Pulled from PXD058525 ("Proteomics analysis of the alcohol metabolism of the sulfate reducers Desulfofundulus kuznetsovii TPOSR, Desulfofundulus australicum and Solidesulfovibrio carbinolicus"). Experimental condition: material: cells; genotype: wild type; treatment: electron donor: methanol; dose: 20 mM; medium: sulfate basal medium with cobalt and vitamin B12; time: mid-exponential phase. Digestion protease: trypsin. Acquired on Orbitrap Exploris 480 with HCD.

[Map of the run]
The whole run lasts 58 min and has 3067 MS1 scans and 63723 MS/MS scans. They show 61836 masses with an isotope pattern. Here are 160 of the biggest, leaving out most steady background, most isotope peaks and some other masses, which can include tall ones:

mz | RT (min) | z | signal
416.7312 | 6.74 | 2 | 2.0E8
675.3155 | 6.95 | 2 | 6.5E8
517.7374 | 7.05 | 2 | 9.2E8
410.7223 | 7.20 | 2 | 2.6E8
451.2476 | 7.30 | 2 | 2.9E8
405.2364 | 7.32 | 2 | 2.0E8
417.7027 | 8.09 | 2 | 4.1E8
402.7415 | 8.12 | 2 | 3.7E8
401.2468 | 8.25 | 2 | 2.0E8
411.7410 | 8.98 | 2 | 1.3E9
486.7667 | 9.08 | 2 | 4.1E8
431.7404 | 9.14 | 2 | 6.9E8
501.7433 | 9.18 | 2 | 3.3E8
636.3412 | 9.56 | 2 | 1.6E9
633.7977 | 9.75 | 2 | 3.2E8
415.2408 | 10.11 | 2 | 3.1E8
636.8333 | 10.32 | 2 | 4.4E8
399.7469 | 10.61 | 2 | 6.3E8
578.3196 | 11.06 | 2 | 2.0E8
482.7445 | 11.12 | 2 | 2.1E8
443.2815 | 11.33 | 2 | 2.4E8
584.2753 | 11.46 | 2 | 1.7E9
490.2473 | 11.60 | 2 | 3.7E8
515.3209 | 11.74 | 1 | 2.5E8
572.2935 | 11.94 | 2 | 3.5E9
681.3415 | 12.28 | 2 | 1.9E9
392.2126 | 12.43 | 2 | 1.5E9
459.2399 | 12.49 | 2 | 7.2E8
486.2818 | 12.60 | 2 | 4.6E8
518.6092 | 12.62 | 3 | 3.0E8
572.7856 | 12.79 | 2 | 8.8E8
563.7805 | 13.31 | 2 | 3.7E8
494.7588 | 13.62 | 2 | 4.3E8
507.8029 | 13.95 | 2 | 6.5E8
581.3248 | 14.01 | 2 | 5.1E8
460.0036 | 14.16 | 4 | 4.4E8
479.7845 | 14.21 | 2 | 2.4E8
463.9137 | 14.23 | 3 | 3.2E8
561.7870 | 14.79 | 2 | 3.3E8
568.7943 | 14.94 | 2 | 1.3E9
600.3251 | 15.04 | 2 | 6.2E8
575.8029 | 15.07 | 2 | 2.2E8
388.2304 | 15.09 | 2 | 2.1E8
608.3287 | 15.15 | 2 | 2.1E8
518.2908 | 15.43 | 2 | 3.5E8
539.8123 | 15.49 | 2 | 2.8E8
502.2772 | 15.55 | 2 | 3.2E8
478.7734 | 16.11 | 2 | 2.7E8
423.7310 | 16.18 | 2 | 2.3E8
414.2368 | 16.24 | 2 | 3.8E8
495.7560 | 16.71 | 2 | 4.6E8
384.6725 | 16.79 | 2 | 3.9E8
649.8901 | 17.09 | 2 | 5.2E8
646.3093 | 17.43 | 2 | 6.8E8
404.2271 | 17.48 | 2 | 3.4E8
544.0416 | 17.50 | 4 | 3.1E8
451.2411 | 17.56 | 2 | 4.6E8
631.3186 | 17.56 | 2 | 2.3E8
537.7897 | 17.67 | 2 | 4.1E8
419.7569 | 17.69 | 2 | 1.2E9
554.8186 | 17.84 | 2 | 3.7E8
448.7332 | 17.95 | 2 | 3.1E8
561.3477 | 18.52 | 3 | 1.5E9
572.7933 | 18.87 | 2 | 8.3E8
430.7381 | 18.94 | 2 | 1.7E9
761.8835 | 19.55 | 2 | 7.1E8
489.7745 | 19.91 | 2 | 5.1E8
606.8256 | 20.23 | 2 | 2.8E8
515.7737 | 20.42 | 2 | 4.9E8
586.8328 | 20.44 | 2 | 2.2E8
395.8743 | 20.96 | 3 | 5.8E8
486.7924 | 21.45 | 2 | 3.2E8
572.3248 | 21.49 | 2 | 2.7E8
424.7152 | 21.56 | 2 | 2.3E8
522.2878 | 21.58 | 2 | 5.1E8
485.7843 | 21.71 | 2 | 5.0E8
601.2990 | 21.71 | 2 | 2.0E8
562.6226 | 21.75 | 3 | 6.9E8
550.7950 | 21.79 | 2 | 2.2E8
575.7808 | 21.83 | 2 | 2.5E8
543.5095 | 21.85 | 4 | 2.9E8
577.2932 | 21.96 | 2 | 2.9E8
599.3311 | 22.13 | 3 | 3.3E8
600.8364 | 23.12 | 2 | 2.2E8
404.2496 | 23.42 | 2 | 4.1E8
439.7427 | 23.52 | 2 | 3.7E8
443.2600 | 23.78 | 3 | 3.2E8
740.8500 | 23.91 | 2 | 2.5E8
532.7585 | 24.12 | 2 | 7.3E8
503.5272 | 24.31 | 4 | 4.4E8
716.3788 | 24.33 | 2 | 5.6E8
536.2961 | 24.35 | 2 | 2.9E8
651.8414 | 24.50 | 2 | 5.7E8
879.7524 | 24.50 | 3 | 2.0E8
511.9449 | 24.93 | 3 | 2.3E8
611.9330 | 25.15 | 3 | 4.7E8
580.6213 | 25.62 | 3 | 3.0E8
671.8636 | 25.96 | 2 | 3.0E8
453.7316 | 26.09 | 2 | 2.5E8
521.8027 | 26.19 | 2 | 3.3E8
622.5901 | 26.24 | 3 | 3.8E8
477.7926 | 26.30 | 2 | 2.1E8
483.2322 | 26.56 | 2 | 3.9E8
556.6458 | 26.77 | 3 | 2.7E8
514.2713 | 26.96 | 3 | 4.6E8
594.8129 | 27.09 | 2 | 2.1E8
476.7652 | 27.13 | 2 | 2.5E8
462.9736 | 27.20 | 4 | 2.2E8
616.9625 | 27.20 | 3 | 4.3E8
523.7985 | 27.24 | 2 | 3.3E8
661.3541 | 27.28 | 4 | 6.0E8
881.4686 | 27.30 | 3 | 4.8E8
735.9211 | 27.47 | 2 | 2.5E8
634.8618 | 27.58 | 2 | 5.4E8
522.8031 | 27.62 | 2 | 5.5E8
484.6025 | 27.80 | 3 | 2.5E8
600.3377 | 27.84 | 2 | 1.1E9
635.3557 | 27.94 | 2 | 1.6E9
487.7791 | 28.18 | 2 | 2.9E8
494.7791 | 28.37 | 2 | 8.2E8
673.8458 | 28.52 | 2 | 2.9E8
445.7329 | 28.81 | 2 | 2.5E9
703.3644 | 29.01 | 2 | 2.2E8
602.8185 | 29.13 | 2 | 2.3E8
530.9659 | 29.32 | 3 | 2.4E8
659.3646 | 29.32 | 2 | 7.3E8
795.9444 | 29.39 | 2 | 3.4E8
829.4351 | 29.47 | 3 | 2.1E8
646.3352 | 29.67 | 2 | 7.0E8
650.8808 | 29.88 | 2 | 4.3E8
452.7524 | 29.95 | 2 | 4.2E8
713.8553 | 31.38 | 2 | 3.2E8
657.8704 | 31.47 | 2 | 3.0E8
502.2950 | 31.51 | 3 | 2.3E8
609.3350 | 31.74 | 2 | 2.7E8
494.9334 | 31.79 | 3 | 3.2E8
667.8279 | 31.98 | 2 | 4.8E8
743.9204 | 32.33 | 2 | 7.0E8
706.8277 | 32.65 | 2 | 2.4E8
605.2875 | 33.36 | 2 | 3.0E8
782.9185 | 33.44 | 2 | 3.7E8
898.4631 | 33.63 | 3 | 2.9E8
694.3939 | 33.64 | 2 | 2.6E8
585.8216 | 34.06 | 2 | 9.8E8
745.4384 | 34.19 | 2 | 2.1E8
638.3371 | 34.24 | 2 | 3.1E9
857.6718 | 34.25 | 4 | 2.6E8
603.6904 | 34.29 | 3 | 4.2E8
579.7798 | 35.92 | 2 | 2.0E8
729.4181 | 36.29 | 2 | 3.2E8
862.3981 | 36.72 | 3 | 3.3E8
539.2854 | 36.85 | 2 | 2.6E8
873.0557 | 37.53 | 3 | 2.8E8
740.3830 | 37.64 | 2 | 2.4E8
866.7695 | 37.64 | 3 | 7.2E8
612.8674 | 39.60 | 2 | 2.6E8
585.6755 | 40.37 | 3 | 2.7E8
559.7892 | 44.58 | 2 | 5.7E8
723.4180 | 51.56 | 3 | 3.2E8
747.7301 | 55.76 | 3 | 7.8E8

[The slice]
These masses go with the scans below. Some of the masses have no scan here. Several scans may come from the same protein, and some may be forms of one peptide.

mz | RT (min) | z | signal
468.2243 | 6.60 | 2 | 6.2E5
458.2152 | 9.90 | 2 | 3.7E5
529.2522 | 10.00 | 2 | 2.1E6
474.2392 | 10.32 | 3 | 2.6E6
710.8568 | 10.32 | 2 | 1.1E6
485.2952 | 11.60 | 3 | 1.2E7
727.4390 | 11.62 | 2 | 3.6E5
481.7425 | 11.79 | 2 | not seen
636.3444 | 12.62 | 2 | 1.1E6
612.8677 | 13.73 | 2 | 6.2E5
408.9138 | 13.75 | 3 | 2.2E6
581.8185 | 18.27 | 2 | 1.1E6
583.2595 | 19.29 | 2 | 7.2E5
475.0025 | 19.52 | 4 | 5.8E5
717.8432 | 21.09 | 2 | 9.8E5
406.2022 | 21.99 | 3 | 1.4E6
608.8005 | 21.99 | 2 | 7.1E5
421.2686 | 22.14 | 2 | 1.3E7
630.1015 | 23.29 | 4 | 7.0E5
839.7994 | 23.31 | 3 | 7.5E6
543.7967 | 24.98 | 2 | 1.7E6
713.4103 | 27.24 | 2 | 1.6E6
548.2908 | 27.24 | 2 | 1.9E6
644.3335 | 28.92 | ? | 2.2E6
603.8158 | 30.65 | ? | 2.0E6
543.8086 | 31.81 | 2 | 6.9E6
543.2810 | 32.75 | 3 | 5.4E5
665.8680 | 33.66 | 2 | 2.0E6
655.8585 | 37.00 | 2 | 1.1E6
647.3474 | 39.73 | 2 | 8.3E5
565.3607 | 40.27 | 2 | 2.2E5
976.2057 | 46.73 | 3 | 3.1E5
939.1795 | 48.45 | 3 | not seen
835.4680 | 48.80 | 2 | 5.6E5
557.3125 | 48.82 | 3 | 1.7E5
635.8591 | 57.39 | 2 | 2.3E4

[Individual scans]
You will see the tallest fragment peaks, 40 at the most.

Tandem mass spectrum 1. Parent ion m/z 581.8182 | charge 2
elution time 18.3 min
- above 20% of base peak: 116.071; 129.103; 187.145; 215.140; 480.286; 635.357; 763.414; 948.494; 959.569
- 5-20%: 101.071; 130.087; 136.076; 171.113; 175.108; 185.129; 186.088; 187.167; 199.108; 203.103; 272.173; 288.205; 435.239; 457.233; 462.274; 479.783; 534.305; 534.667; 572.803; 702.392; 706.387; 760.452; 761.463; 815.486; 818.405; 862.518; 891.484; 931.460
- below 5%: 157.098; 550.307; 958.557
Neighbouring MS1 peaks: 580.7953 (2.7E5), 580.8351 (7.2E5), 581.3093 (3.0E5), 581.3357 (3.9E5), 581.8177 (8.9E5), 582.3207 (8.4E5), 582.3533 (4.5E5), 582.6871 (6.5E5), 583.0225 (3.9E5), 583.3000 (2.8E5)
Annotated peaks: 187.145 -> a2+, 948.494 -> y9+, 763.414 -> y7+, 215.140 -> b2+, 635.357 -> y5+, 435.239 -> y3+, 272.173 -> y2+, 706.387 -> y6+, 891.484 -> y8+, 931.460 -> y9-NH3+, 101.071 -> imm. Q, 534.305 -> y4+, 186.088 -> internal-GQ, 136.076 -> imm. Y, 572.803 -> p-H2O++, 457.233 -> b5+, 171.113 -> internal-LG
Assignment: TLGQGATVYPR [confident]
Protein: NADPH-dependent 7-cyano-7-deazaguanine reductase (queF, A0A4P6HJR3, Solidesulfovibrio carbinolicus)

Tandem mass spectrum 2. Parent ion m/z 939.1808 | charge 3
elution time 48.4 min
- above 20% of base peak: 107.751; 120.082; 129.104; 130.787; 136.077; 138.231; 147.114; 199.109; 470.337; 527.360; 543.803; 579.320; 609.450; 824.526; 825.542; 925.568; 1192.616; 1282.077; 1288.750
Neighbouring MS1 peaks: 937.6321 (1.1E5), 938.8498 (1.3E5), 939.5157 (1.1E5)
Annotated peaks: 824.526 -> y8+, 579.320 -> b11-H2O++, 925.568 -> y9+, 543.803 -> b10-H2O++, 120.082 -> imm. F, 129.104 -> y1-H2O+, 1288.750 -> b12+, 147.114 -> y1+, 527.360 -> y5+, 470.337 -> y4+, 199.109 -> internal-TP
Assignment: RTGLSVEFLTALEEEDVTPSIGPLLK at M+1 [possible]
Protein: XRE family transcriptional regulator (C3Y92_09040, A0A4V0YQS9, Solidesulfovibrio carbinolicus), if the peptide is right

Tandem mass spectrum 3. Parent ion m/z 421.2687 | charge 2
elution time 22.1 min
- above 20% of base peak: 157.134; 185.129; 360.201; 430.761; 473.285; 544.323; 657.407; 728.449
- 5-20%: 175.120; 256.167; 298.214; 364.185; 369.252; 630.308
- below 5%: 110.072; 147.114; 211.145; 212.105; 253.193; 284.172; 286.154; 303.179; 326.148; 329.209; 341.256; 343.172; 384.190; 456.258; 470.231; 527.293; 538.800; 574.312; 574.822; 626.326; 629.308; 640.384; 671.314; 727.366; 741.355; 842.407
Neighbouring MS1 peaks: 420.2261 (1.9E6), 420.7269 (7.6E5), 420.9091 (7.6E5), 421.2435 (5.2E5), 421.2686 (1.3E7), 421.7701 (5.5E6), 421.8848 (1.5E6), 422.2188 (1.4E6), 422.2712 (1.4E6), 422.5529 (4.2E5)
Annotated peaks: 657.407 -> y6+, 544.323 -> y5+, 185.129 -> b2+, 728.449 -> y7+, 157.134 -> a2+, 473.285 -> y4+, 360.201 -> y3+, 298.214 -> b3+, 175.120 -> y1+, 256.167 -> internal-ALA, 369.252 -> b4+, 343.172 -> y3-NH3+, 456.258 -> y4-NH3+, 341.256 -> a4+, 640.384 -> y6-NH3+, 527.293 -> y5-NH3+, 329.209 -> y6++, 286.154 -> y2-NH3+, 303.179 -> y2+
Assignment: IALALGQR [confident]
Protein: XRE family transcriptional regulator (C3Y92_09040, A0A4V0YQS9, Solidesulfovibrio carbinolicus)

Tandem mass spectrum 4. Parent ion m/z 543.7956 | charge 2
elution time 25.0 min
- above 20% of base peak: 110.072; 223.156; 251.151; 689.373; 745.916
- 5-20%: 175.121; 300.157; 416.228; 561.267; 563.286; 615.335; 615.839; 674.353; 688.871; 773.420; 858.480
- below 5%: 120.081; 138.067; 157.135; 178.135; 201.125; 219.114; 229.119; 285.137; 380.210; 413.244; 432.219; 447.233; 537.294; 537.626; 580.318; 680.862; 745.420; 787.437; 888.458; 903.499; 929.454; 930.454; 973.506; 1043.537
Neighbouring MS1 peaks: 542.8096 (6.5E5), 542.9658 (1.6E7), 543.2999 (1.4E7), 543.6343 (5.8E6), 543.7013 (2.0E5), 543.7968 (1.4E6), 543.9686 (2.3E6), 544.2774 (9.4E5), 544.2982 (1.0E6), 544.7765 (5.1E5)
Annotated peaks: 674.353 -> y6+, 300.157 -> b3+, 561.267 -> y5+, 175.121 -> y1+, 858.480 -> y8+, 973.506 -> y9+, 229.119 -> b2+, 201.125 -> a2+, 413.244 -> b4+, 787.437 -> y7+, 432.219 -> y4+
Assignment: IDALLEAEGR [probable]
Protein: tRNA modification GTPase MnmE (trmE, A0A4P6HIL3, Solidesulfovibrio carbinolicus)

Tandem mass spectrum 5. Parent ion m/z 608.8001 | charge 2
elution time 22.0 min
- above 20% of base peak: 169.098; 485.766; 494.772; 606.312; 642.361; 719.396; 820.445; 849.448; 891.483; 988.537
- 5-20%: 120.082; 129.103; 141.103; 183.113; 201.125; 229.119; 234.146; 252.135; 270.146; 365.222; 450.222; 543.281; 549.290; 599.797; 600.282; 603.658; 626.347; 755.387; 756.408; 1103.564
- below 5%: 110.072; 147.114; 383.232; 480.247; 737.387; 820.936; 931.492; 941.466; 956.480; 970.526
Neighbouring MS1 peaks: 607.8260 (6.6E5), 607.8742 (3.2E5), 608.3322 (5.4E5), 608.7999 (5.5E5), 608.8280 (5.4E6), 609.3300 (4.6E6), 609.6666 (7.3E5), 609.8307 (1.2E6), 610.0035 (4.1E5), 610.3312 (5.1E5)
Annotated peaks: 755.387 -> y7+, 599.797 -> p-H2O++, 120.082 -> imm. F, 626.347 -> y6+, 600.282 -> p-NH3++, 941.466 -> y8+, 110.072 -> imm. H
Assignment: QFWEGHGLSR [probable]
Protein: BREX-3 system phosphatase PglZ (pglZ, A0A4P6HJP2, Solidesulfovibrio carbinolicus)
Probably mixed in: IDPATLGVSESK (2+, m/z 608.83): 147.114 -> y1+, 229.119 -> b2+, 234.146 -> y2+, 450.222 -> y4+, 549.290 -> y5+, 606.312 -> y6+, 719.396 -> y7+, 820.445 -> y8+, 891.483 -> y9+, 988.537 -> y10+, 1103.564 -> y11+

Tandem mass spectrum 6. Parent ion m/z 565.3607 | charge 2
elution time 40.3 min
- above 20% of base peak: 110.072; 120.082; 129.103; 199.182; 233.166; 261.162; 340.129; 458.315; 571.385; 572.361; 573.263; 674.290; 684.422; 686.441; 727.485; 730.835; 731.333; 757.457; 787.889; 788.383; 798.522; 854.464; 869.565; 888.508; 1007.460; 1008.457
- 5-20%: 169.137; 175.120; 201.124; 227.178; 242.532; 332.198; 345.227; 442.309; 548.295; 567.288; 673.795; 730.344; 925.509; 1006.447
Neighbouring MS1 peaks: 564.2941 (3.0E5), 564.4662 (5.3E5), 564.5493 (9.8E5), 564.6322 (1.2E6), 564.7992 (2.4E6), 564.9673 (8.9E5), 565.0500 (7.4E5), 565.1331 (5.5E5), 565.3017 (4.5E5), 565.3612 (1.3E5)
Annotated peaks: nothing assigned
Assignment: unassigned

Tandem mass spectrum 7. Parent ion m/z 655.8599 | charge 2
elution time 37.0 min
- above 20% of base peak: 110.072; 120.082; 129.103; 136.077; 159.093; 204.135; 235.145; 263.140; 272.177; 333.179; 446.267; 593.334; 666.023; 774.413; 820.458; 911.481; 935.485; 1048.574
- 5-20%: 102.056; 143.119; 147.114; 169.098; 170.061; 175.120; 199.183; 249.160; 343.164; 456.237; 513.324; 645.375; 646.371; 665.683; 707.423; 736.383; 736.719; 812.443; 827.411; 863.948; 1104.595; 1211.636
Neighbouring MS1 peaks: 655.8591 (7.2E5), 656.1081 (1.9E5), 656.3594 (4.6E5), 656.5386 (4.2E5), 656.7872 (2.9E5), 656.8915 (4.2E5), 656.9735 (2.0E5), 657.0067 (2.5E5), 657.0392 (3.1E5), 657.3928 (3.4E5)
Annotated peaks: 235.145 -> a2+, 136.077 -> imm. Y, 1048.574 -> y9+, 935.485 -> y8+, 263.140 -> b2+, 129.103 -> y1-H2O+, 120.082 -> imm. F, 593.334 -> y5+, 446.267 -> y4+, 204.135 -> y2+, 333.179 -> y3+, 820.458 -> y7+, 1211.636 -> y10+, 147.114 -> y1+, 343.164 -> internal-IDN, 102.056 -> imm. E
Assignment: VYIDNLFLEGK [confident]
Protein: BREX-3 system phosphatase PglZ (pglZ, A0A4P6HJP2, Solidesulfovibrio carbinolicus)

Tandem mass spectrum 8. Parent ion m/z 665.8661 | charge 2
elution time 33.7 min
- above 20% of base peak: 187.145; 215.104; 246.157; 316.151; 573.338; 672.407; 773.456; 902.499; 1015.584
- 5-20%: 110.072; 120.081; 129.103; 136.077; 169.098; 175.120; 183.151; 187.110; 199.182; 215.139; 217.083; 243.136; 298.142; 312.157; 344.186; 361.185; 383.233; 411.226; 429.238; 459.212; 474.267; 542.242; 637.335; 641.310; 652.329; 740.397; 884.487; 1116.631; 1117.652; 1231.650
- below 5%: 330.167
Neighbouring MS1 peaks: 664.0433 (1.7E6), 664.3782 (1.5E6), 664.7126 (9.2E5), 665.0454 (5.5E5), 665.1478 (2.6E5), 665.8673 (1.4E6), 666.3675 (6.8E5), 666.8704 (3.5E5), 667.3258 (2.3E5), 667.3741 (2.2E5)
Annotated peaks: 902.499 -> y8+, 773.456 -> y7+, 573.338 -> y5+, 316.151 -> b3+, 246.157 -> y2+, 672.407 -> y6+, 215.104 -> b2+, 1015.584 -> y9+, 187.145 -> internal-TL-CO, 884.487 -> y8-H2O+, 298.142 -> b3-H2O+, 1116.631 -> y10+, 474.267 -> y4+, 215.139 -> internal-TL, 1231.650 -> y11+, 361.185 -> y3+, 175.120 -> y1+, 312.157 -> internal-DTL-H2O, 411.226 -> b4-H2O+, 187.110 -> a2+, 459.212 -> internal-DTLE, 243.136 -> internal-LE, 344.186 -> internal-TLE, 217.083 -> internal-DT, 429.238 -> b4+, 330.167 -> internal-DTL
Assignment: VDTLETVVLDAR [confident]
Protein: Phage-shock protein (C3Y92_03510, A0A4P6HMM7, Solidesulfovibrio carbinolicus)

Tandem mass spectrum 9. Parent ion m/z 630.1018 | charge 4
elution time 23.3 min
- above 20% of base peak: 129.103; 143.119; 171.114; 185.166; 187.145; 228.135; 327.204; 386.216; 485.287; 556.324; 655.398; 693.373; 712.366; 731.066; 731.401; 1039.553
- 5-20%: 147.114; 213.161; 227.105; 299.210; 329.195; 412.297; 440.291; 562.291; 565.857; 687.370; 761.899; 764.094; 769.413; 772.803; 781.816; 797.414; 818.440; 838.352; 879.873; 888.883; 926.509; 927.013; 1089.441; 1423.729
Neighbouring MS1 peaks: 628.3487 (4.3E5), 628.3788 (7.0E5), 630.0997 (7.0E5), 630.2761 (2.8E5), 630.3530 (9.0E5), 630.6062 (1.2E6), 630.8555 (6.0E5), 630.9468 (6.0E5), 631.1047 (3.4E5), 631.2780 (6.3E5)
Annotated peaks: 693.373 -> y20+++, 731.401 -> y21+++ iso1, 386.216 -> y4+, 143.119 -> internal-GI-CO, 228.135 -> b3+, 556.324 -> y6+, 485.287 -> y5+, 731.066 -> y21+++, 327.204 -> b4+, 1039.553 -> y20++, 185.166 -> internal-IV-CO, 655.398 -> y7+, 171.114 -> internal-GI, 764.094 -> y22+++, 213.161 -> internal-IV, 329.195 -> y3+, 927.013 -> y18++ iso1, 412.297 -> a5+, 440.291 -> b5+, 227.105 -> internal-PE, 299.210 -> a4+, 926.509 -> y18++
Assignment: GGIVLPETAKEKPQEGEVVAVGPGR [probable]
Protein: Co-chaperonin GroES (groES, A0A1M4XD34, Desulfofundulus australicus)

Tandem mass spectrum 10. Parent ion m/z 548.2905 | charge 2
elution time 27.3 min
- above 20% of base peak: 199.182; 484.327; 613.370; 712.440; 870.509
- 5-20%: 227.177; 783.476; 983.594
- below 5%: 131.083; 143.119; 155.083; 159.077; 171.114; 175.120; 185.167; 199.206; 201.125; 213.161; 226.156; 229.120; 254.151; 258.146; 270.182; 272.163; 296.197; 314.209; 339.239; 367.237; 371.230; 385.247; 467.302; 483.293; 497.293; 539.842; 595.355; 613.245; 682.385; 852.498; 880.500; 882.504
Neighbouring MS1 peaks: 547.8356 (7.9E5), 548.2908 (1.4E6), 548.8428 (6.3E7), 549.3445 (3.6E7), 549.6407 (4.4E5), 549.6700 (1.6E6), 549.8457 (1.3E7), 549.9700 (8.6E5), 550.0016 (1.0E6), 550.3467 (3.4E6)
Annotated peaks: nothing assigned
Assignment: unidentified
A peptide near this m/z would explain some peaks: LLSAVEPVIR (2+, m/z 548.84): 175.120 -> y1+, 227.177 -> b2+, 314.209 -> b3+, 385.247 -> b4+, 484.327 -> y4+, 613.370 -> y5+, 712.440 -> y6+, 783.476 -> y7+, 870.509 -> y8+, 983.594 -> y9+

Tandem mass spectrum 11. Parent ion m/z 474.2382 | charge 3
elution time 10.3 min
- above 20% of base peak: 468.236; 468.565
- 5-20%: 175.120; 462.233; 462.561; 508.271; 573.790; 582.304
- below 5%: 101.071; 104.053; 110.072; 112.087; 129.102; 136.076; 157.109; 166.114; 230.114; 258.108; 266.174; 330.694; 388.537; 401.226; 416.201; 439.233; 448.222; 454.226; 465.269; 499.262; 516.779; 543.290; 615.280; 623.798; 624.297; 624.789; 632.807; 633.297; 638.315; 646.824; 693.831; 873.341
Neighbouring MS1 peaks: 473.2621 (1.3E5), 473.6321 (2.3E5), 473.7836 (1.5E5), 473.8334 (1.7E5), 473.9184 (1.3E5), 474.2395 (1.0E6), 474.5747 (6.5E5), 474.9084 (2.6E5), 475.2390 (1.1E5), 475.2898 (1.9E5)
Annotated peaks: 468.565 -> p-NH3+++, 468.236 -> p-H2O+++, 573.790 -> y9-NH3++, 582.304 -> y9++, 508.271 -> y8-NH3++, 175.120 -> y1+, 266.174 -> y4++, 646.824 -> y10++, 104.053 -> imm. M, 638.315 -> y10-NH3++, 330.694 -> y5++, 101.071 -> a1+, 388.537 -> y9+++, 623.798 -> b10++, 230.114 -> a2+, 873.341 -> b7-NH3+, 112.087 -> imm. R-NH3, 516.779 -> y8++, 166.114 -> y2++, 401.226 -> y3-NH3+, 157.109 -> y1-H2O+, 258.108 -> b2+, 615.280 -> b10-NH3++
Assignment: QEMSREELSRR [confident]
Protein: XRE family transcriptional regulator (C3Y92_09040, A0A4V0YQS9, Solidesulfovibrio carbinolicus)

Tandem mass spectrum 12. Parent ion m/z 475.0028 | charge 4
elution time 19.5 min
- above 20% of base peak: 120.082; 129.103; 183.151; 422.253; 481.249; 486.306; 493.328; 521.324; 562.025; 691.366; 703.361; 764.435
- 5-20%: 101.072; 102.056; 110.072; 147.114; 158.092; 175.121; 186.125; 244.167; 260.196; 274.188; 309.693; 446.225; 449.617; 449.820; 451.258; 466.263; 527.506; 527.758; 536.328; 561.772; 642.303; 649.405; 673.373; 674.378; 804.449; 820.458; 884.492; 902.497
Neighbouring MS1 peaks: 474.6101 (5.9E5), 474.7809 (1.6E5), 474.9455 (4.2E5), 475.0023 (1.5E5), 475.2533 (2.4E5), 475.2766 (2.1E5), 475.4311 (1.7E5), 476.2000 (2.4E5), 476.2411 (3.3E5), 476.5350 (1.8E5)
Annotated peaks: nothing assigned
Assignment: unidentified

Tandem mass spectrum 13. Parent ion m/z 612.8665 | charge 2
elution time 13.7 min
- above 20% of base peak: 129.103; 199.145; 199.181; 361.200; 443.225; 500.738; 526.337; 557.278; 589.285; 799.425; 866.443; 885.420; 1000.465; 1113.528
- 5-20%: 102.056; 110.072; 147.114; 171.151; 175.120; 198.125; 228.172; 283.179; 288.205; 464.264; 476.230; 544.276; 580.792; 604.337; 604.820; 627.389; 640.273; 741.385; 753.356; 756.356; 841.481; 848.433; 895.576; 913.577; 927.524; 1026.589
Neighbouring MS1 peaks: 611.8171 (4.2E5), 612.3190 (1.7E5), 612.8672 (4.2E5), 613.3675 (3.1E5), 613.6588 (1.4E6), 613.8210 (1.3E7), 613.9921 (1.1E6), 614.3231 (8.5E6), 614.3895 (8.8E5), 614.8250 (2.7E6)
Annotated peaks: 129.103 -> y1-H2O+, 799.425 -> y7+, 199.145 -> b2+, 589.285 -> y5+, 171.151 -> a2+, 1026.589 -> y9+, 927.524 -> y8+, 147.114 -> y1+, 464.264 -> y8++, 102.056 -> imm. E
Assignment: VVVKPLPSEEK [confident]
Protein: Co-chaperonin GroES (groES, A0A1M4XD34, Desulfofundulus australicus)
Probably mixed in: ILDGSHKDWR (2+, m/z 613.82): 175.120 -> y1+, 361.200 -> y2+, 476.230 -> y3+, 741.385 -> y5+, 866.443 -> b8+, 1000.465 -> y8+

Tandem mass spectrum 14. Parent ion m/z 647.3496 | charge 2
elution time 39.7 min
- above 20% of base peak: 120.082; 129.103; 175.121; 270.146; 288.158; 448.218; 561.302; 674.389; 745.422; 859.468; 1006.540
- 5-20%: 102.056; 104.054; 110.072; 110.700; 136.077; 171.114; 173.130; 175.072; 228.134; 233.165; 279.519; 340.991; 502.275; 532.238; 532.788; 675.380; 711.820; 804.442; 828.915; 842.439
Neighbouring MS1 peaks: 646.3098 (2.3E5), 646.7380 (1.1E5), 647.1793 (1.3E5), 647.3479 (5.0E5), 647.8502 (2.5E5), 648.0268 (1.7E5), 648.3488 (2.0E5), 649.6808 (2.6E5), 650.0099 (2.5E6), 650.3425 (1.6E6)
Annotated peaks: 859.468 -> y8+, 1006.540 -> y9+, 674.389 -> y6+, 448.218 -> y4+, 745.422 -> y7+, 561.302 -> y5+, 270.146 -> b3-H2O+, 175.121 -> y1+, 120.082 -> imm. F, 288.158 -> b3+, 175.072 -> b2+, 842.439 -> y8-NH3+, 532.238 -> b5-NH3+, 171.114 -> internal-LG
Assignment: SSLFNALLGTDR [confident]
Protein: tRNA modification GTPase MnmE (trmE, A0A4P6HIL3, Solidesulfovibrio carbinolicus)

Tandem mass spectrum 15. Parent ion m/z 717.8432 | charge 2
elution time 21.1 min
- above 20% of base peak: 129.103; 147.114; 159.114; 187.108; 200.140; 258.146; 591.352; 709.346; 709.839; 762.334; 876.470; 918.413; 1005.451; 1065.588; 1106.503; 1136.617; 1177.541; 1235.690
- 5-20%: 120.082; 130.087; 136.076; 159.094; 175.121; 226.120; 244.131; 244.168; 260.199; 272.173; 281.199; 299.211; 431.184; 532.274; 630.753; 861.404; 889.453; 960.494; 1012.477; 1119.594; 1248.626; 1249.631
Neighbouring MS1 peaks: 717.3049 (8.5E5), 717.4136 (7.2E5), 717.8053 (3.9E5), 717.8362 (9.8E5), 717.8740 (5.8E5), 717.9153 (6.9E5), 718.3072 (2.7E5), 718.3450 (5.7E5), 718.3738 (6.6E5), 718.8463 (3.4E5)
Annotated peaks: 1005.451 -> y9+, 1106.503 -> y10+, 918.413 -> y8+, 258.146 -> b3+, 1177.541 -> y11+, 762.334 -> y6+, 244.131 -> internal-SGV, 861.404 -> y7+, 226.120 -> internal-SGV-H2O, 175.121 -> y1+, 532.274 -> y4+
Assignment: SGIATSGVDDDELR [confident]
Protein: BREX-3 system phosphatase PglZ (pglZ, A0A4P6HJP2, Solidesulfovibrio carbinolicus)
Probably mixed in: SVEDKPGMPAYLK (2+, m/z 717.87): 147.114 -> y1+, 187.108 -> b2+, 260.199 -> y2+, 591.352 -> y5+, 876.470 -> y8+, 1012.477 -> b10+, 1119.594 -> y10+

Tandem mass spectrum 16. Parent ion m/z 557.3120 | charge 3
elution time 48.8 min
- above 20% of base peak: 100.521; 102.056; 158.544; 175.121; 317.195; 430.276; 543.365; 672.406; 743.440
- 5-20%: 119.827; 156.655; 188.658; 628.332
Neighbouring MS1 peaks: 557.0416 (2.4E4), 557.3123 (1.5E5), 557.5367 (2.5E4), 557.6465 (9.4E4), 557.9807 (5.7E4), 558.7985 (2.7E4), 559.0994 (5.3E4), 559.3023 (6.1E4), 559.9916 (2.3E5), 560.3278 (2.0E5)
Annotated peaks: 743.440 -> y7+, 430.276 -> y4+, 672.406 -> y6+, 317.195 -> y3+, 543.365 -> y5+, 102.056 -> imm. E, 175.121 -> y1+, 628.332 -> b6+
Assignment: LDLSQAEAVAELIAAR [probable]
Protein: tRNA modification GTPase MnmE (trmE, A0A4P6HIL3, Solidesulfovibrio carbinolicus)

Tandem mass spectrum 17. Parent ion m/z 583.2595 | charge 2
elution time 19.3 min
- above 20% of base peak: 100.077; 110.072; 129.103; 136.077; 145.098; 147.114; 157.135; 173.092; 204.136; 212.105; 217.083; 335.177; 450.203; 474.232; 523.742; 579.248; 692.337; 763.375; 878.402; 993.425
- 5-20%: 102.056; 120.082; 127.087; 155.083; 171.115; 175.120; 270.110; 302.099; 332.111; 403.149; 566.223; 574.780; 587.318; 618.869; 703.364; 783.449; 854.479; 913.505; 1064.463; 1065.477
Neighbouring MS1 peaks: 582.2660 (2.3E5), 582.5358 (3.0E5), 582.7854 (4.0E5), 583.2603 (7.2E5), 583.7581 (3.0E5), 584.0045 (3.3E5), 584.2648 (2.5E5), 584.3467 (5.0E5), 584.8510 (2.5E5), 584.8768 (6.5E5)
Annotated peaks: 993.425 -> y9+, 129.103 -> y1-H2O+, 579.248 -> y5+, 145.098 -> a2+, 692.337 -> y6+, 450.203 -> y4+, 173.092 -> b2+, 335.177 -> y3+, 763.375 -> y7+, 147.114 -> y1+, 878.402 -> y8+, 204.136 -> y2+, 217.083 -> internal-TD, 270.110 -> b3-H2O+, 302.099 -> internal-DDA, 403.149 -> b4+, 102.056 -> imm. E, 332.111 -> internal-TDD, 155.083 -> b2-H2O+
Assignment: ATDDAIEDMGK [confident]
Protein: tRNA modification GTPase MnmE (trmE, A0A4P6HIL3, Solidesulfovibrio carbinolicus)

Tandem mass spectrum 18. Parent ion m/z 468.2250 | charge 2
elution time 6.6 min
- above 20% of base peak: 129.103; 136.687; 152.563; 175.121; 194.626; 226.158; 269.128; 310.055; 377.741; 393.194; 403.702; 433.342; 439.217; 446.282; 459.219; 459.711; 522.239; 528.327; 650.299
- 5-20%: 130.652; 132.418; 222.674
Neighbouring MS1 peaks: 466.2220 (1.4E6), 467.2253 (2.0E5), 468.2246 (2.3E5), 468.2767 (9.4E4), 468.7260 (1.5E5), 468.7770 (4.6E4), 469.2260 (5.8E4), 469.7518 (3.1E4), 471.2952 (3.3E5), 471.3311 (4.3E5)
Annotated peaks: 459.711 -> p-NH3++, 459.219 -> p-H2O++, 403.702 -> y6++, 175.121 -> y1+, 650.299 -> y5+, 269.128 -> b2-NH3+, 522.239 -> y4+, 393.194 -> y3+
Assignment: ERQEMSR [confident]
Protein: XRE family transcriptional regulator (C3Y92_09040, A0A4V0YQS9, Solidesulfovibrio carbinolicus)

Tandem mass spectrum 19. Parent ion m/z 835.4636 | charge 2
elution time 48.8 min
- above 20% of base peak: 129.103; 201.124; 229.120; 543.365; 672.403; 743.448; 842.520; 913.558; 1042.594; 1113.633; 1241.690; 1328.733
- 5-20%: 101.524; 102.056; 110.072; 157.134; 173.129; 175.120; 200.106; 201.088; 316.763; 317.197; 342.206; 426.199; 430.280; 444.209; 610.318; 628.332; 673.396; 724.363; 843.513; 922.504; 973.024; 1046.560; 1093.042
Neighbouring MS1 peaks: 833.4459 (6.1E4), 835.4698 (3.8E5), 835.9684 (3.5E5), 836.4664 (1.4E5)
Same neutral mass as scan 16, at another charge and at about the same time. Recurring here: scan 16's b6+, y1+, y3+, y4+, y5+, y6+ and y7+.
Annotated peaks: 1113.633 -> y11+, 1042.594 -> y10+, 913.558 -> y9+, 743.448 -> y7+, 842.520 -> y8+, 229.120 -> b2+, 672.403 -> y6+, 1241.690 -> y12+, 1328.733 -> y13+, 201.124 -> a2+, 543.365 -> y5+, 342.206 -> b3+, 430.280 -> y4+, 444.209 -> internal-DLSQ, 317.197 -> y3+, 628.332 -> b6+, 175.120 -> y1+, 200.106 -> internal-QA, 201.088 -> internal-AE, 102.056 -> imm. E, 610.318 -> b6-H2O+
Assignment: LDLSQAEAVAELIAAR [confident]
Protein: tRNA modification GTPase MnmE (trmE, A0A4P6HIL3, Solidesulfovibrio carbinolicus)

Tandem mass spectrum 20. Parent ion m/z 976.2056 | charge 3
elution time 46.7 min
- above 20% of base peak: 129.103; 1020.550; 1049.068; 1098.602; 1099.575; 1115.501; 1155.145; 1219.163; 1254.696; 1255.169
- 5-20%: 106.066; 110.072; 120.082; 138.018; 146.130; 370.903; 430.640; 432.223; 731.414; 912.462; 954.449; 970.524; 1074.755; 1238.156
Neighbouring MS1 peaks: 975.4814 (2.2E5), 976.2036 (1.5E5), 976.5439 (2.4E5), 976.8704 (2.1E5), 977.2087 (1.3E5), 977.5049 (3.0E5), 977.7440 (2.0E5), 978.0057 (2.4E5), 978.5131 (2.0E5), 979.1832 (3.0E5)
Annotated peaks: 1049.068 -> y20++, 1098.602 -> y21++, 1155.145 -> y22++, 1020.550 -> y19++, 1219.163 -> y23++, 1254.696 -> y11+, 120.082 -> imm. F, 731.414 -> b7+, 970.524 -> p-NH3+++
Assignment: TGFLAQLVGPTGFVLGNEPSPDRLATLR [possible]
Protein: tRNA/rRNA cytosine-C5-methylase (C3Y92_17370, A0A4P6HQ53, Solidesulfovibrio carbinolicus), if the peptide is right

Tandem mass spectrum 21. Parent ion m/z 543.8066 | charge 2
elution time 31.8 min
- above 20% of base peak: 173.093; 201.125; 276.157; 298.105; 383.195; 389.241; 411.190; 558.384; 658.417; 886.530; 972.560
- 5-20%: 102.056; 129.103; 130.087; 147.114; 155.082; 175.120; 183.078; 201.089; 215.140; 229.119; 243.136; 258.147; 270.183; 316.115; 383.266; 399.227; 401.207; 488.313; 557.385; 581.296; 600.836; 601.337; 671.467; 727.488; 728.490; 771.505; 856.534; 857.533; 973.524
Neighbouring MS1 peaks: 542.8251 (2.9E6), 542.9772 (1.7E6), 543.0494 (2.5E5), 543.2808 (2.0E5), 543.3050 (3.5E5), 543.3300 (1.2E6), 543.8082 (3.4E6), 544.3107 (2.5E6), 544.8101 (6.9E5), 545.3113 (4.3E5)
Annotated peaks: 658.417 -> y6+, 201.125 -> internal-DI-CO, 173.093 -> a2+, 886.530 -> y8+, 389.241 -> y3+, 298.105 -> b3-H2O+, 276.157 -> y2+, 411.190 -> b4-H2O+, 316.115 -> b3+, 183.078 -> b2-H2O+, 229.119 -> internal-DI, 270.183 -> internal-LGV, 129.103 -> y1-H2O+, 102.056 -> a1+, 771.505 -> y7+, 147.114 -> y1+, 258.147 -> y2-H2O+, 215.140 -> internal-IE-CO, 399.227 -> internal-DILG, 243.136 -> internal-IE, 201.089 -> b2+, 488.313 -> y4+, 383.266 -> internal-ILGV, 581.296 -> b6-H2O+, 130.087 -> y1-NH3+
Assignment: EADILGVIEK [confident]
Protein: Co-chaperonin GroES (groES, A0A1M4XD34, Desulfofundulus australicus)

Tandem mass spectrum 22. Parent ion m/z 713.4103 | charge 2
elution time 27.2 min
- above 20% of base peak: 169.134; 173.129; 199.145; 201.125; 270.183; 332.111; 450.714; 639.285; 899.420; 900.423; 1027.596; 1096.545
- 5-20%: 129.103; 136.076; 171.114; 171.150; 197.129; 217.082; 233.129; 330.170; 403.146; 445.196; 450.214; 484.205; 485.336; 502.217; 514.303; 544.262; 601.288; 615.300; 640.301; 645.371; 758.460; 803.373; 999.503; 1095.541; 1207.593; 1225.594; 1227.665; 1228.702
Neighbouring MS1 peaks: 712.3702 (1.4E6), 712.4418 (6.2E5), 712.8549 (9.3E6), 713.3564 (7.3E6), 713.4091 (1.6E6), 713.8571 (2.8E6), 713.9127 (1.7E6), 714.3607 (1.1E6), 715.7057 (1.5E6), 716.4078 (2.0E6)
Annotated peaks: 270.183 -> b3+, 1027.596 -> y11+, 199.145 -> b2+, 645.371 -> y7+, 171.150 -> a2+, 1227.665 -> y13+, 514.303 -> y11++, 758.460 -> y8+
Assignment: VVAEPTALGASLAAR [probable]
Protein: tRNA/rRNA cytosine-C5-methylase (C3Y92_17370, A0A4P6HQ53, Solidesulfovibrio carbinolicus)

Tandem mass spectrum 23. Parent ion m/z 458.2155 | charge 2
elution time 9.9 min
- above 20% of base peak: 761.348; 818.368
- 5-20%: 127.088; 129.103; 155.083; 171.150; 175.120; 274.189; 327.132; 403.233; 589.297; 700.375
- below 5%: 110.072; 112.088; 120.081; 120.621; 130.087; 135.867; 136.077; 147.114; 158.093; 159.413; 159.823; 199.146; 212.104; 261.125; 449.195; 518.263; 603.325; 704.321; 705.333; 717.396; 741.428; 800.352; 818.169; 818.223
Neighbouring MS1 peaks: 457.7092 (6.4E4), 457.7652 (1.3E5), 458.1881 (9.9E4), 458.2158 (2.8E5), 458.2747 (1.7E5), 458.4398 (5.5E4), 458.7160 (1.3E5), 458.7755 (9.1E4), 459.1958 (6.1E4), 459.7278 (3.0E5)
Annotated peaks: 818.368 -> y8+, 761.348 -> y7+, 589.297 -> y5+, 175.120 -> y1+, 155.083 -> b2+, 274.189 -> y2+, 403.233 -> y3+, 127.088 -> a2+, 327.132 -> b4+, 704.321 -> y6+, 518.263 -> y4+, 212.104 -> b3+, 800.352 -> y8-H2O+, 158.093 -> y1-NH3+, 112.088 -> imm. R-NH3
Assignment: PGGDADEVR [confident]
Protein: Phage-shock protein (C3Y92_03510, A0A4P6HMM7, Solidesulfovibrio carbinolicus)

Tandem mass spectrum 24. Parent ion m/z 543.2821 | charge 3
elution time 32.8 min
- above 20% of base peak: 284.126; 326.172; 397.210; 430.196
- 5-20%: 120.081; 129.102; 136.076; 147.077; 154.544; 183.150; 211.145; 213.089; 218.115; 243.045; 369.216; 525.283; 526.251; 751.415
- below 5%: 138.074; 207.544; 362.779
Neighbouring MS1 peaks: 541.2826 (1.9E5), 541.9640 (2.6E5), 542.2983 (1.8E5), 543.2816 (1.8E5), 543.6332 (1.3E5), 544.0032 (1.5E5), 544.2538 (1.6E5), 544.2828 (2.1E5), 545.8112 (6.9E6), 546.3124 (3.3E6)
Annotated peaks: nothing assigned
Assignment: unassigned

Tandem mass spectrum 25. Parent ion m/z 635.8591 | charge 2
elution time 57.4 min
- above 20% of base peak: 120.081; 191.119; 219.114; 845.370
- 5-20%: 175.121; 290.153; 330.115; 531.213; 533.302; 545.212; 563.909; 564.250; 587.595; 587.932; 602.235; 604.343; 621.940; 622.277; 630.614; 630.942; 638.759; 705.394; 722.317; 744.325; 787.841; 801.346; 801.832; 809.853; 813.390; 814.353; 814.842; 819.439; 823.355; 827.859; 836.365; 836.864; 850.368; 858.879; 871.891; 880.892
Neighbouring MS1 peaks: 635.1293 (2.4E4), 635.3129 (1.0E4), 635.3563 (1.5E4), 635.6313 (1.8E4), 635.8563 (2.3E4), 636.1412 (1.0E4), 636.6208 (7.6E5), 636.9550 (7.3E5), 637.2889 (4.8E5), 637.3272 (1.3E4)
Annotated peaks: nothing assigned
Assignment: not identified

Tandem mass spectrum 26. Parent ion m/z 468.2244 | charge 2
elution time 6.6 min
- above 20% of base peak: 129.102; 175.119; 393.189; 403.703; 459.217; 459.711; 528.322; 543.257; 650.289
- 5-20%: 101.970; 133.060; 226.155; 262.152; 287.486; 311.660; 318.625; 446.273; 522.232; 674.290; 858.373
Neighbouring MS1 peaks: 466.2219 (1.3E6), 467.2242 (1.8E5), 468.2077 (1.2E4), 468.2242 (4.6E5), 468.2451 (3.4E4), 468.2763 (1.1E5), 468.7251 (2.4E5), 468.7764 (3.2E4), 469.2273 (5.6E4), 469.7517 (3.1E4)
The same precursor as scan 18 and at about the same time. The peaks in common include that scan's y1+, y3+, y4+, y5+ and y6++.
Annotated peaks: 403.703 -> y6++, 459.217 -> p-H2O++, 459.711 -> p-NH3++, 650.289 -> y5+, 393.189 -> y3+, 175.119 -> y1+, 543.257 -> b4+, 674.290 -> b5+, 262.152 -> y2+, 522.232 -> y4+
Assignment: ERQEMSR [confident]
Protein: XRE family transcriptional regulator (C3Y92_09040, A0A4V0YQS9, Solidesulfovibrio carbinolicus)

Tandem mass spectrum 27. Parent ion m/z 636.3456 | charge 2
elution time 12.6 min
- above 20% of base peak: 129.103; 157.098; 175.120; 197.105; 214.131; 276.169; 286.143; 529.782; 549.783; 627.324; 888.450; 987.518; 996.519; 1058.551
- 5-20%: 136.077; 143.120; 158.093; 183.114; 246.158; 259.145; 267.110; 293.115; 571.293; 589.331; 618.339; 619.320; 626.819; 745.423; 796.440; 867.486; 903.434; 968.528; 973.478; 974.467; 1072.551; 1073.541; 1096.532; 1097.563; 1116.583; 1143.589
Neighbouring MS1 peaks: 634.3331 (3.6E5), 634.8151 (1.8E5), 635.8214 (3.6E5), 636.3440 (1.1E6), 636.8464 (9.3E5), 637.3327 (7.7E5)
Annotated peaks: 1058.551 -> y10+, 276.169 -> y2+, 996.519 -> b10+, 129.103 -> internal-GV-CO, 214.131 -> b2+, 175.120 -> y1+, 197.105 -> b2-NH3+, 157.098 -> internal-GV, 529.782 -> y10++, 286.143 -> internal-EGV, 745.423 -> y7+, 1097.563 -> b11+, 968.528 -> a10+, 796.440 -> b8+, 867.486 -> b9+, 259.145 -> y2-NH3+, 589.331 -> y5+, 158.093 -> y1-NH3+
Assignment: GRPSEGVIAETR [confident]
Protein: BREX-3 system phosphatase PglZ (pglZ, A0A4P6HJP2, Solidesulfovibrio carbinolicus)

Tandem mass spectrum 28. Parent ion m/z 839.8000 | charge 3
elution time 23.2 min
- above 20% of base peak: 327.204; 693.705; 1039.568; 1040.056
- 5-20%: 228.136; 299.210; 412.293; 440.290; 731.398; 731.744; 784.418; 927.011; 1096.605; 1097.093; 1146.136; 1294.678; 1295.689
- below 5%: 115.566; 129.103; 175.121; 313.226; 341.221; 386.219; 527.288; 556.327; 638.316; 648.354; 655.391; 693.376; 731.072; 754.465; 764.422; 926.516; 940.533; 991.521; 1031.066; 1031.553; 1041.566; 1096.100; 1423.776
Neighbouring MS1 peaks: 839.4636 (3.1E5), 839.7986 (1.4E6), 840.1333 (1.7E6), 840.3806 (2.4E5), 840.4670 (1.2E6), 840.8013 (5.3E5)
The same neutral mass as scan 9, at another charge and at about the same time. Shared peaks include scan 9's b3+, b4+, b5+, y4+, y6+, y7+, y18++ and y20++.
Annotated peaks: 1039.568 -> y20++, 327.204 -> b4+, 228.136 -> b3+, 1295.689 -> y13+ iso1, 1294.678 -> y13+, 299.210 -> a4+, 412.293 -> a5+, 440.290 -> b5+, 927.011 -> y18++ iso1, 556.327 -> y6+, 940.533 -> y10+, 386.219 -> y4+, 655.391 -> y7+, 1096.100 -> y21++, 754.465 -> y8+, 175.121 -> y1+, 926.516 -> y18++, 527.288 -> internal-PETAK
Assignment: GGIVLPETAKEKPQEGEVVAVGPGR [probable]
Protein: Co-chaperonin GroES (groES, A0A1M4XD34, Desulfofundulus australicus)

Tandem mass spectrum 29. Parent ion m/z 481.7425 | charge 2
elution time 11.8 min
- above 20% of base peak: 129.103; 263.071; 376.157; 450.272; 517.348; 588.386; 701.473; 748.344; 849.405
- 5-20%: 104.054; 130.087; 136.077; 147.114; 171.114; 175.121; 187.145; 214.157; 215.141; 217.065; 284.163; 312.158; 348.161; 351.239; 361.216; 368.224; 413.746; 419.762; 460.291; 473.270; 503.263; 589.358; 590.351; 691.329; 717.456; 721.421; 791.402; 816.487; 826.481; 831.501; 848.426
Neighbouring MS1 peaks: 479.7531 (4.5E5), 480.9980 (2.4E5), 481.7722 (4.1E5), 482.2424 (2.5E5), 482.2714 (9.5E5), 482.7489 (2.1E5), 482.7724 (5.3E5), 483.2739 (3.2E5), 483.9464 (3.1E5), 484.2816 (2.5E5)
Annotated peaks: 748.344 -> y8+, 849.405 -> y9+, 503.263 -> y5+, 187.145 -> a2+, 175.121 -> y1+, 104.054 -> imm. M, 215.141 -> b2+, 691.329 -> y7+
Assignment: LTGGMGEAAR [probable]
Protein: tRNA modification GTPase MnmE (trmE, A0A4P6HIL3, Solidesulfovibrio carbinolicus)
Probably mixed in: M[Oxidation]DIATLRK (2+, m/z 482.27): 147.114 -> y1+, 263.071 -> b2+, 376.157 -> b3+, 517.348 -> y4+, 588.386 -> y5+, 701.473 -> y6+

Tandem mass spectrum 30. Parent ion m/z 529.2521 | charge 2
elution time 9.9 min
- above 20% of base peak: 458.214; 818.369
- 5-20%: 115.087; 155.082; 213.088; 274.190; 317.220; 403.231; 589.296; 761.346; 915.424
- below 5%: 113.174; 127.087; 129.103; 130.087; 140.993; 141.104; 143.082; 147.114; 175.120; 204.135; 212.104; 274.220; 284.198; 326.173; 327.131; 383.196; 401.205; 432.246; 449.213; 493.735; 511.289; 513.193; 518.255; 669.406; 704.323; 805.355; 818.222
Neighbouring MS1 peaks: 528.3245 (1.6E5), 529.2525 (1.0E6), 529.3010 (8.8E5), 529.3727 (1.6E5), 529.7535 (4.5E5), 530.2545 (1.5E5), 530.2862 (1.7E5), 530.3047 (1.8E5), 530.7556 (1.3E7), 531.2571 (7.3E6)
Against scan 23, the neutral mass is about 142.07 Da heavier. Shared peaks include scan 23's y1+, y2+, y3+, y4+, y5+, y6+, y7+ and y8+.
Annotated peaks: 458.214 -> y9++, 818.369 -> y8+, 761.346 -> y7+, 915.424 -> y9+, 589.296 -> y5+, 155.082 -> internal-PG, 115.087 -> a2+, 403.231 -> y3+, 274.190 -> y2+, 327.131 -> internal-PGGD, 143.082 -> b2+, 175.120 -> y1+, 704.323 -> y6+, 518.255 -> y4+, 127.087 -> internal-PG-CO, 212.104 -> internal-PGG, 513.193 -> internal-PGGDAD, 493.735 -> y10++, 449.213 -> y9-H2O++
Assignment: AAPGGDADEVR [confident]
Protein: Phage-shock protein (C3Y92_03510, A0A4P6HMM7, Solidesulfovibrio carbinolicus)

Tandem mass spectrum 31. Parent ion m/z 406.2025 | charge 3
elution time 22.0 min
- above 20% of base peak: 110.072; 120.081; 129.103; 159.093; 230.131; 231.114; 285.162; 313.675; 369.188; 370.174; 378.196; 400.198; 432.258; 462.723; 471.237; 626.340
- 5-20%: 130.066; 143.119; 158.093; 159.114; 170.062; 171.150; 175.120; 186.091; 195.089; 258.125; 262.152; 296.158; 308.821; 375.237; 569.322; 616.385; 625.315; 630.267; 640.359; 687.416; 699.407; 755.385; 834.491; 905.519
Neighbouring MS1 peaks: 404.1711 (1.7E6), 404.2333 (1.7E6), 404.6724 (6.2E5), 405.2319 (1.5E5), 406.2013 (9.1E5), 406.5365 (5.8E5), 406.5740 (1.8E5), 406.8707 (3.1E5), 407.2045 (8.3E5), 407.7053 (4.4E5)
Annotated peaks: 432.258 -> y4+, 159.093 -> imm. W, 400.198 -> p-H2O+++, 110.072 -> imm. H, 462.723 -> y8-NH3++, 369.188 -> y7-H2O++, 120.081 -> imm. F, 626.340 -> y6+, 285.162 -> y5++, 313.675 -> y6++, 471.237 -> y8++, 378.196 -> y7++, 755.385 -> y7+, 258.125 -> b2-H2O+, 195.089 -> internal-GH, 630.267 -> b5-H2O+, 158.093 -> y1-NH3+, 569.322 -> y5+, 262.152 -> y2+, 175.120 -> y1+, 375.237 -> y3+
Assignment: QFWEGHGLSR [confident]
Protein: BREX-3 system phosphatase PglZ (pglZ, A0A4P6HJP2, Solidesulfovibrio carbinolicus)

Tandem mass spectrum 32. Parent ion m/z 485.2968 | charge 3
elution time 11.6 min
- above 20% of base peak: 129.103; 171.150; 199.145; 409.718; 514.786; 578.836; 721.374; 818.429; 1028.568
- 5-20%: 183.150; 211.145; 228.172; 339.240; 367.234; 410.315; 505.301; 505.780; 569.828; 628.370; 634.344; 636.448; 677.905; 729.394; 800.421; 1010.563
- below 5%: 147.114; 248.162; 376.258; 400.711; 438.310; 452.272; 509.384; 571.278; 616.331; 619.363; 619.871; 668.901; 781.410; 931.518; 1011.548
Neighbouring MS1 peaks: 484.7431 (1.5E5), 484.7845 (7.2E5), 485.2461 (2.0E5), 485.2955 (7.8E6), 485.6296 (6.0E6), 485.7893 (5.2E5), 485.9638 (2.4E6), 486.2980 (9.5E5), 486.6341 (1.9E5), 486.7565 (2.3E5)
Against scan 13, this peptide measures about 229.15 Da heavier. The peaks in common include scan 13's b2+ and y1+. Moved by the same mass, divided by the ion's charge: scan 13's y5+ to 818.429 (y7+ here), y7+ to 1028.568 (y9+ here), y8++ to 578.836 (y10++ here).
Annotated peaks: 129.103 -> y1-H2O+, 171.150 -> a2+, 1028.568 -> y9+, 818.429 -> y7+, 199.145 -> b2+, 721.374 -> y6+, 409.718 -> y7++, 578.836 -> y10++, 514.786 -> y9++, 628.370 -> y11++, 228.172 -> internal-VK, 183.150 -> internal-PL-CO, 677.905 -> y12++, 636.448 -> b6+, 211.145 -> internal-PL, 1010.563 -> y9-H2O+, 634.344 -> y5+, 505.301 -> y4+, 800.421 -> y7-H2O+, 505.780 -> y9-H2O++, 569.828 -> y10-H2O++, 339.240 -> internal-KPL, 400.711 -> y7-H2O++, 619.871 -> y11-H2O++ iso1, 571.278 -> internal-PSEEK, 619.363 -> y11-H2O++, 1011.548 -> y9-NH3+, 668.901 -> y12-H2O++, 147.114 -> y1+, 376.258 -> y3+, 248.162 -> y2+, 616.331 -> y5-H2O+, 438.310 -> internal-VKPL, 452.272 -> y12+++, 931.518 -> y8+
Assignment: VVVKPLPSEEKTK [confident]
Protein: Co-chaperonin GroES (groES, A0A1M4XD34, Desulfofundulus australicus)

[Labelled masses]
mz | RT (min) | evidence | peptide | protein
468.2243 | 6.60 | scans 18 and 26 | ERQEMSR | XRE family transcriptional regulator (A0A4V0YQS9)
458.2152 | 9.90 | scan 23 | PGGDADEVR | Phage-shock protein (A0A4P6HMM7)
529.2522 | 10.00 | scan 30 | AAPGGDADEVR | Phage-shock protein (A0A4P6HMM7)
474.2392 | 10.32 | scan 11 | QEMSREELSRR | XRE family transcriptional regulator (A0A4V0YQS9)
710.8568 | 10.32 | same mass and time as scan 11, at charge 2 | QEMSREELSRR | XRE family transcriptional regulator (A0A4V0YQS9)
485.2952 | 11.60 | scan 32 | VVVKPLPSEEKTK | groES
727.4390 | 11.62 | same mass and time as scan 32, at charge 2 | VVVKPLPSEEKTK | groES
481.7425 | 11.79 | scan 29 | LTGGMGEAAR | trmE
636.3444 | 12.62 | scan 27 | GRPSEGVIAETR | pglZ
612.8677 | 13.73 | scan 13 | VVVKPLPSEEK | groES
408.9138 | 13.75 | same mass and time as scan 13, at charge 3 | VVVKPLPSEEK | groES
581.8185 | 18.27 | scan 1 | TLGQGATVYPR | queF
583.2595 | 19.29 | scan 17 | ATDDAIEDMGK | trmE
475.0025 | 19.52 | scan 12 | not assigned | -
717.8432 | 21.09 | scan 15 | SGIATSGVDDDELR | pglZ
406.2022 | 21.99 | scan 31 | QFWEGHGLSR | pglZ
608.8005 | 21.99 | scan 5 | QFWEGHGLSR | pglZ
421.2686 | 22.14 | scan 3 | IALALGQR | XRE family transcriptional regulator (A0A4V0YQS9)
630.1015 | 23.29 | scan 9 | GGIVLPETAKEKPQEGEVVAVGPGR | groES
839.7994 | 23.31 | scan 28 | GGIVLPETAKEKPQEGEVVAVGPGR | groES
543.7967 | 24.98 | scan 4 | IDALLEAEGR | trmE
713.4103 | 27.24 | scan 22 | VVAEPTALGASLAAR | tRNA/rRNA cytosine-C5-methylase (A0A4P6HQ53)
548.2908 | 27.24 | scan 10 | not assigned | -
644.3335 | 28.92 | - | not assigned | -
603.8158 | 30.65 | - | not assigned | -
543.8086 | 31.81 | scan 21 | EADILGVIEK | groES
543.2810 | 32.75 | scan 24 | not assigned | -
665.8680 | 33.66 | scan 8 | VDTLETVVLDAR | Phage-shock protein (A0A4P6HMM7)
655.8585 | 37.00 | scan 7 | VYIDNLFLEGK | pglZ
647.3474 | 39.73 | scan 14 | SSLFNALLGTDR | trmE
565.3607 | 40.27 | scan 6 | not assigned | -
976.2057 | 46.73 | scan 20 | TGFLAQLVGPTGFVLGNEPSPDRLATLR (uncertain) | tRNA/rRNA cytosine-C5-methylase (A0A4P6HQ53), if the peptide is right
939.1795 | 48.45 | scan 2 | RTGLSVEFLTALEEEDVTPSIGPLLK at M+1 (uncertain) | XRE family transcriptional regulator (A0A4V0YQS9), if the peptide is right
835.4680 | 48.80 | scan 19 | LDLSQAEAVAELIAAR | trmE
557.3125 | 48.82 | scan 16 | LDLSQAEAVAELIAAR | trmE
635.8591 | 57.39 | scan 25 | not assigned | -

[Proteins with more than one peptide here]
- Scans 3, 11, 18 and 26: 3 peptides of XRE family transcriptional regulator (C3Y92_09040, A0A4V0YQS9, Solidesulfovibrio carbinolicus). These scans cover residues 15-27 and 53-60 of its 192 residues. Scan 2 may belong here too.
- Scans 4, 14, 16, 17, 19 and 29: 5 peptides of tRNA modification GTPase MnmE (trmE, A0A4P6HIL3, Solidesulfovibrio carbinolicus). These scans cover residues 128-143, 155-164, 207-216, 237-248 and 283-293 of its 463 residues.
- Scans 5, 7, 15, 27 and 31: 4 peptides of BREX-3 system phosphatase PglZ (pglZ, A0A4P6HJP2, Solidesulfovibrio carbinolicus). These scans cover residues 259-269, 288-301, 475-484 and 577-588 of its 664 residues.
- Scans 8, 23 and 30: 3 peptides of Phage-shock protein (C3Y92_03510, A0A4P6HMM7, Solidesulfovibrio carbinolicus). These scans cover residues 38-48 and 64-75 of its 84 residues.
- Scans 9, 13, 21, 28 and 32: 4 peptides of Co-chaperonin GroES (groES, A0A1M4XD34, Desulfofundulus australicus). These scans cover residues 10-47 and 87-96 of its 96 residues.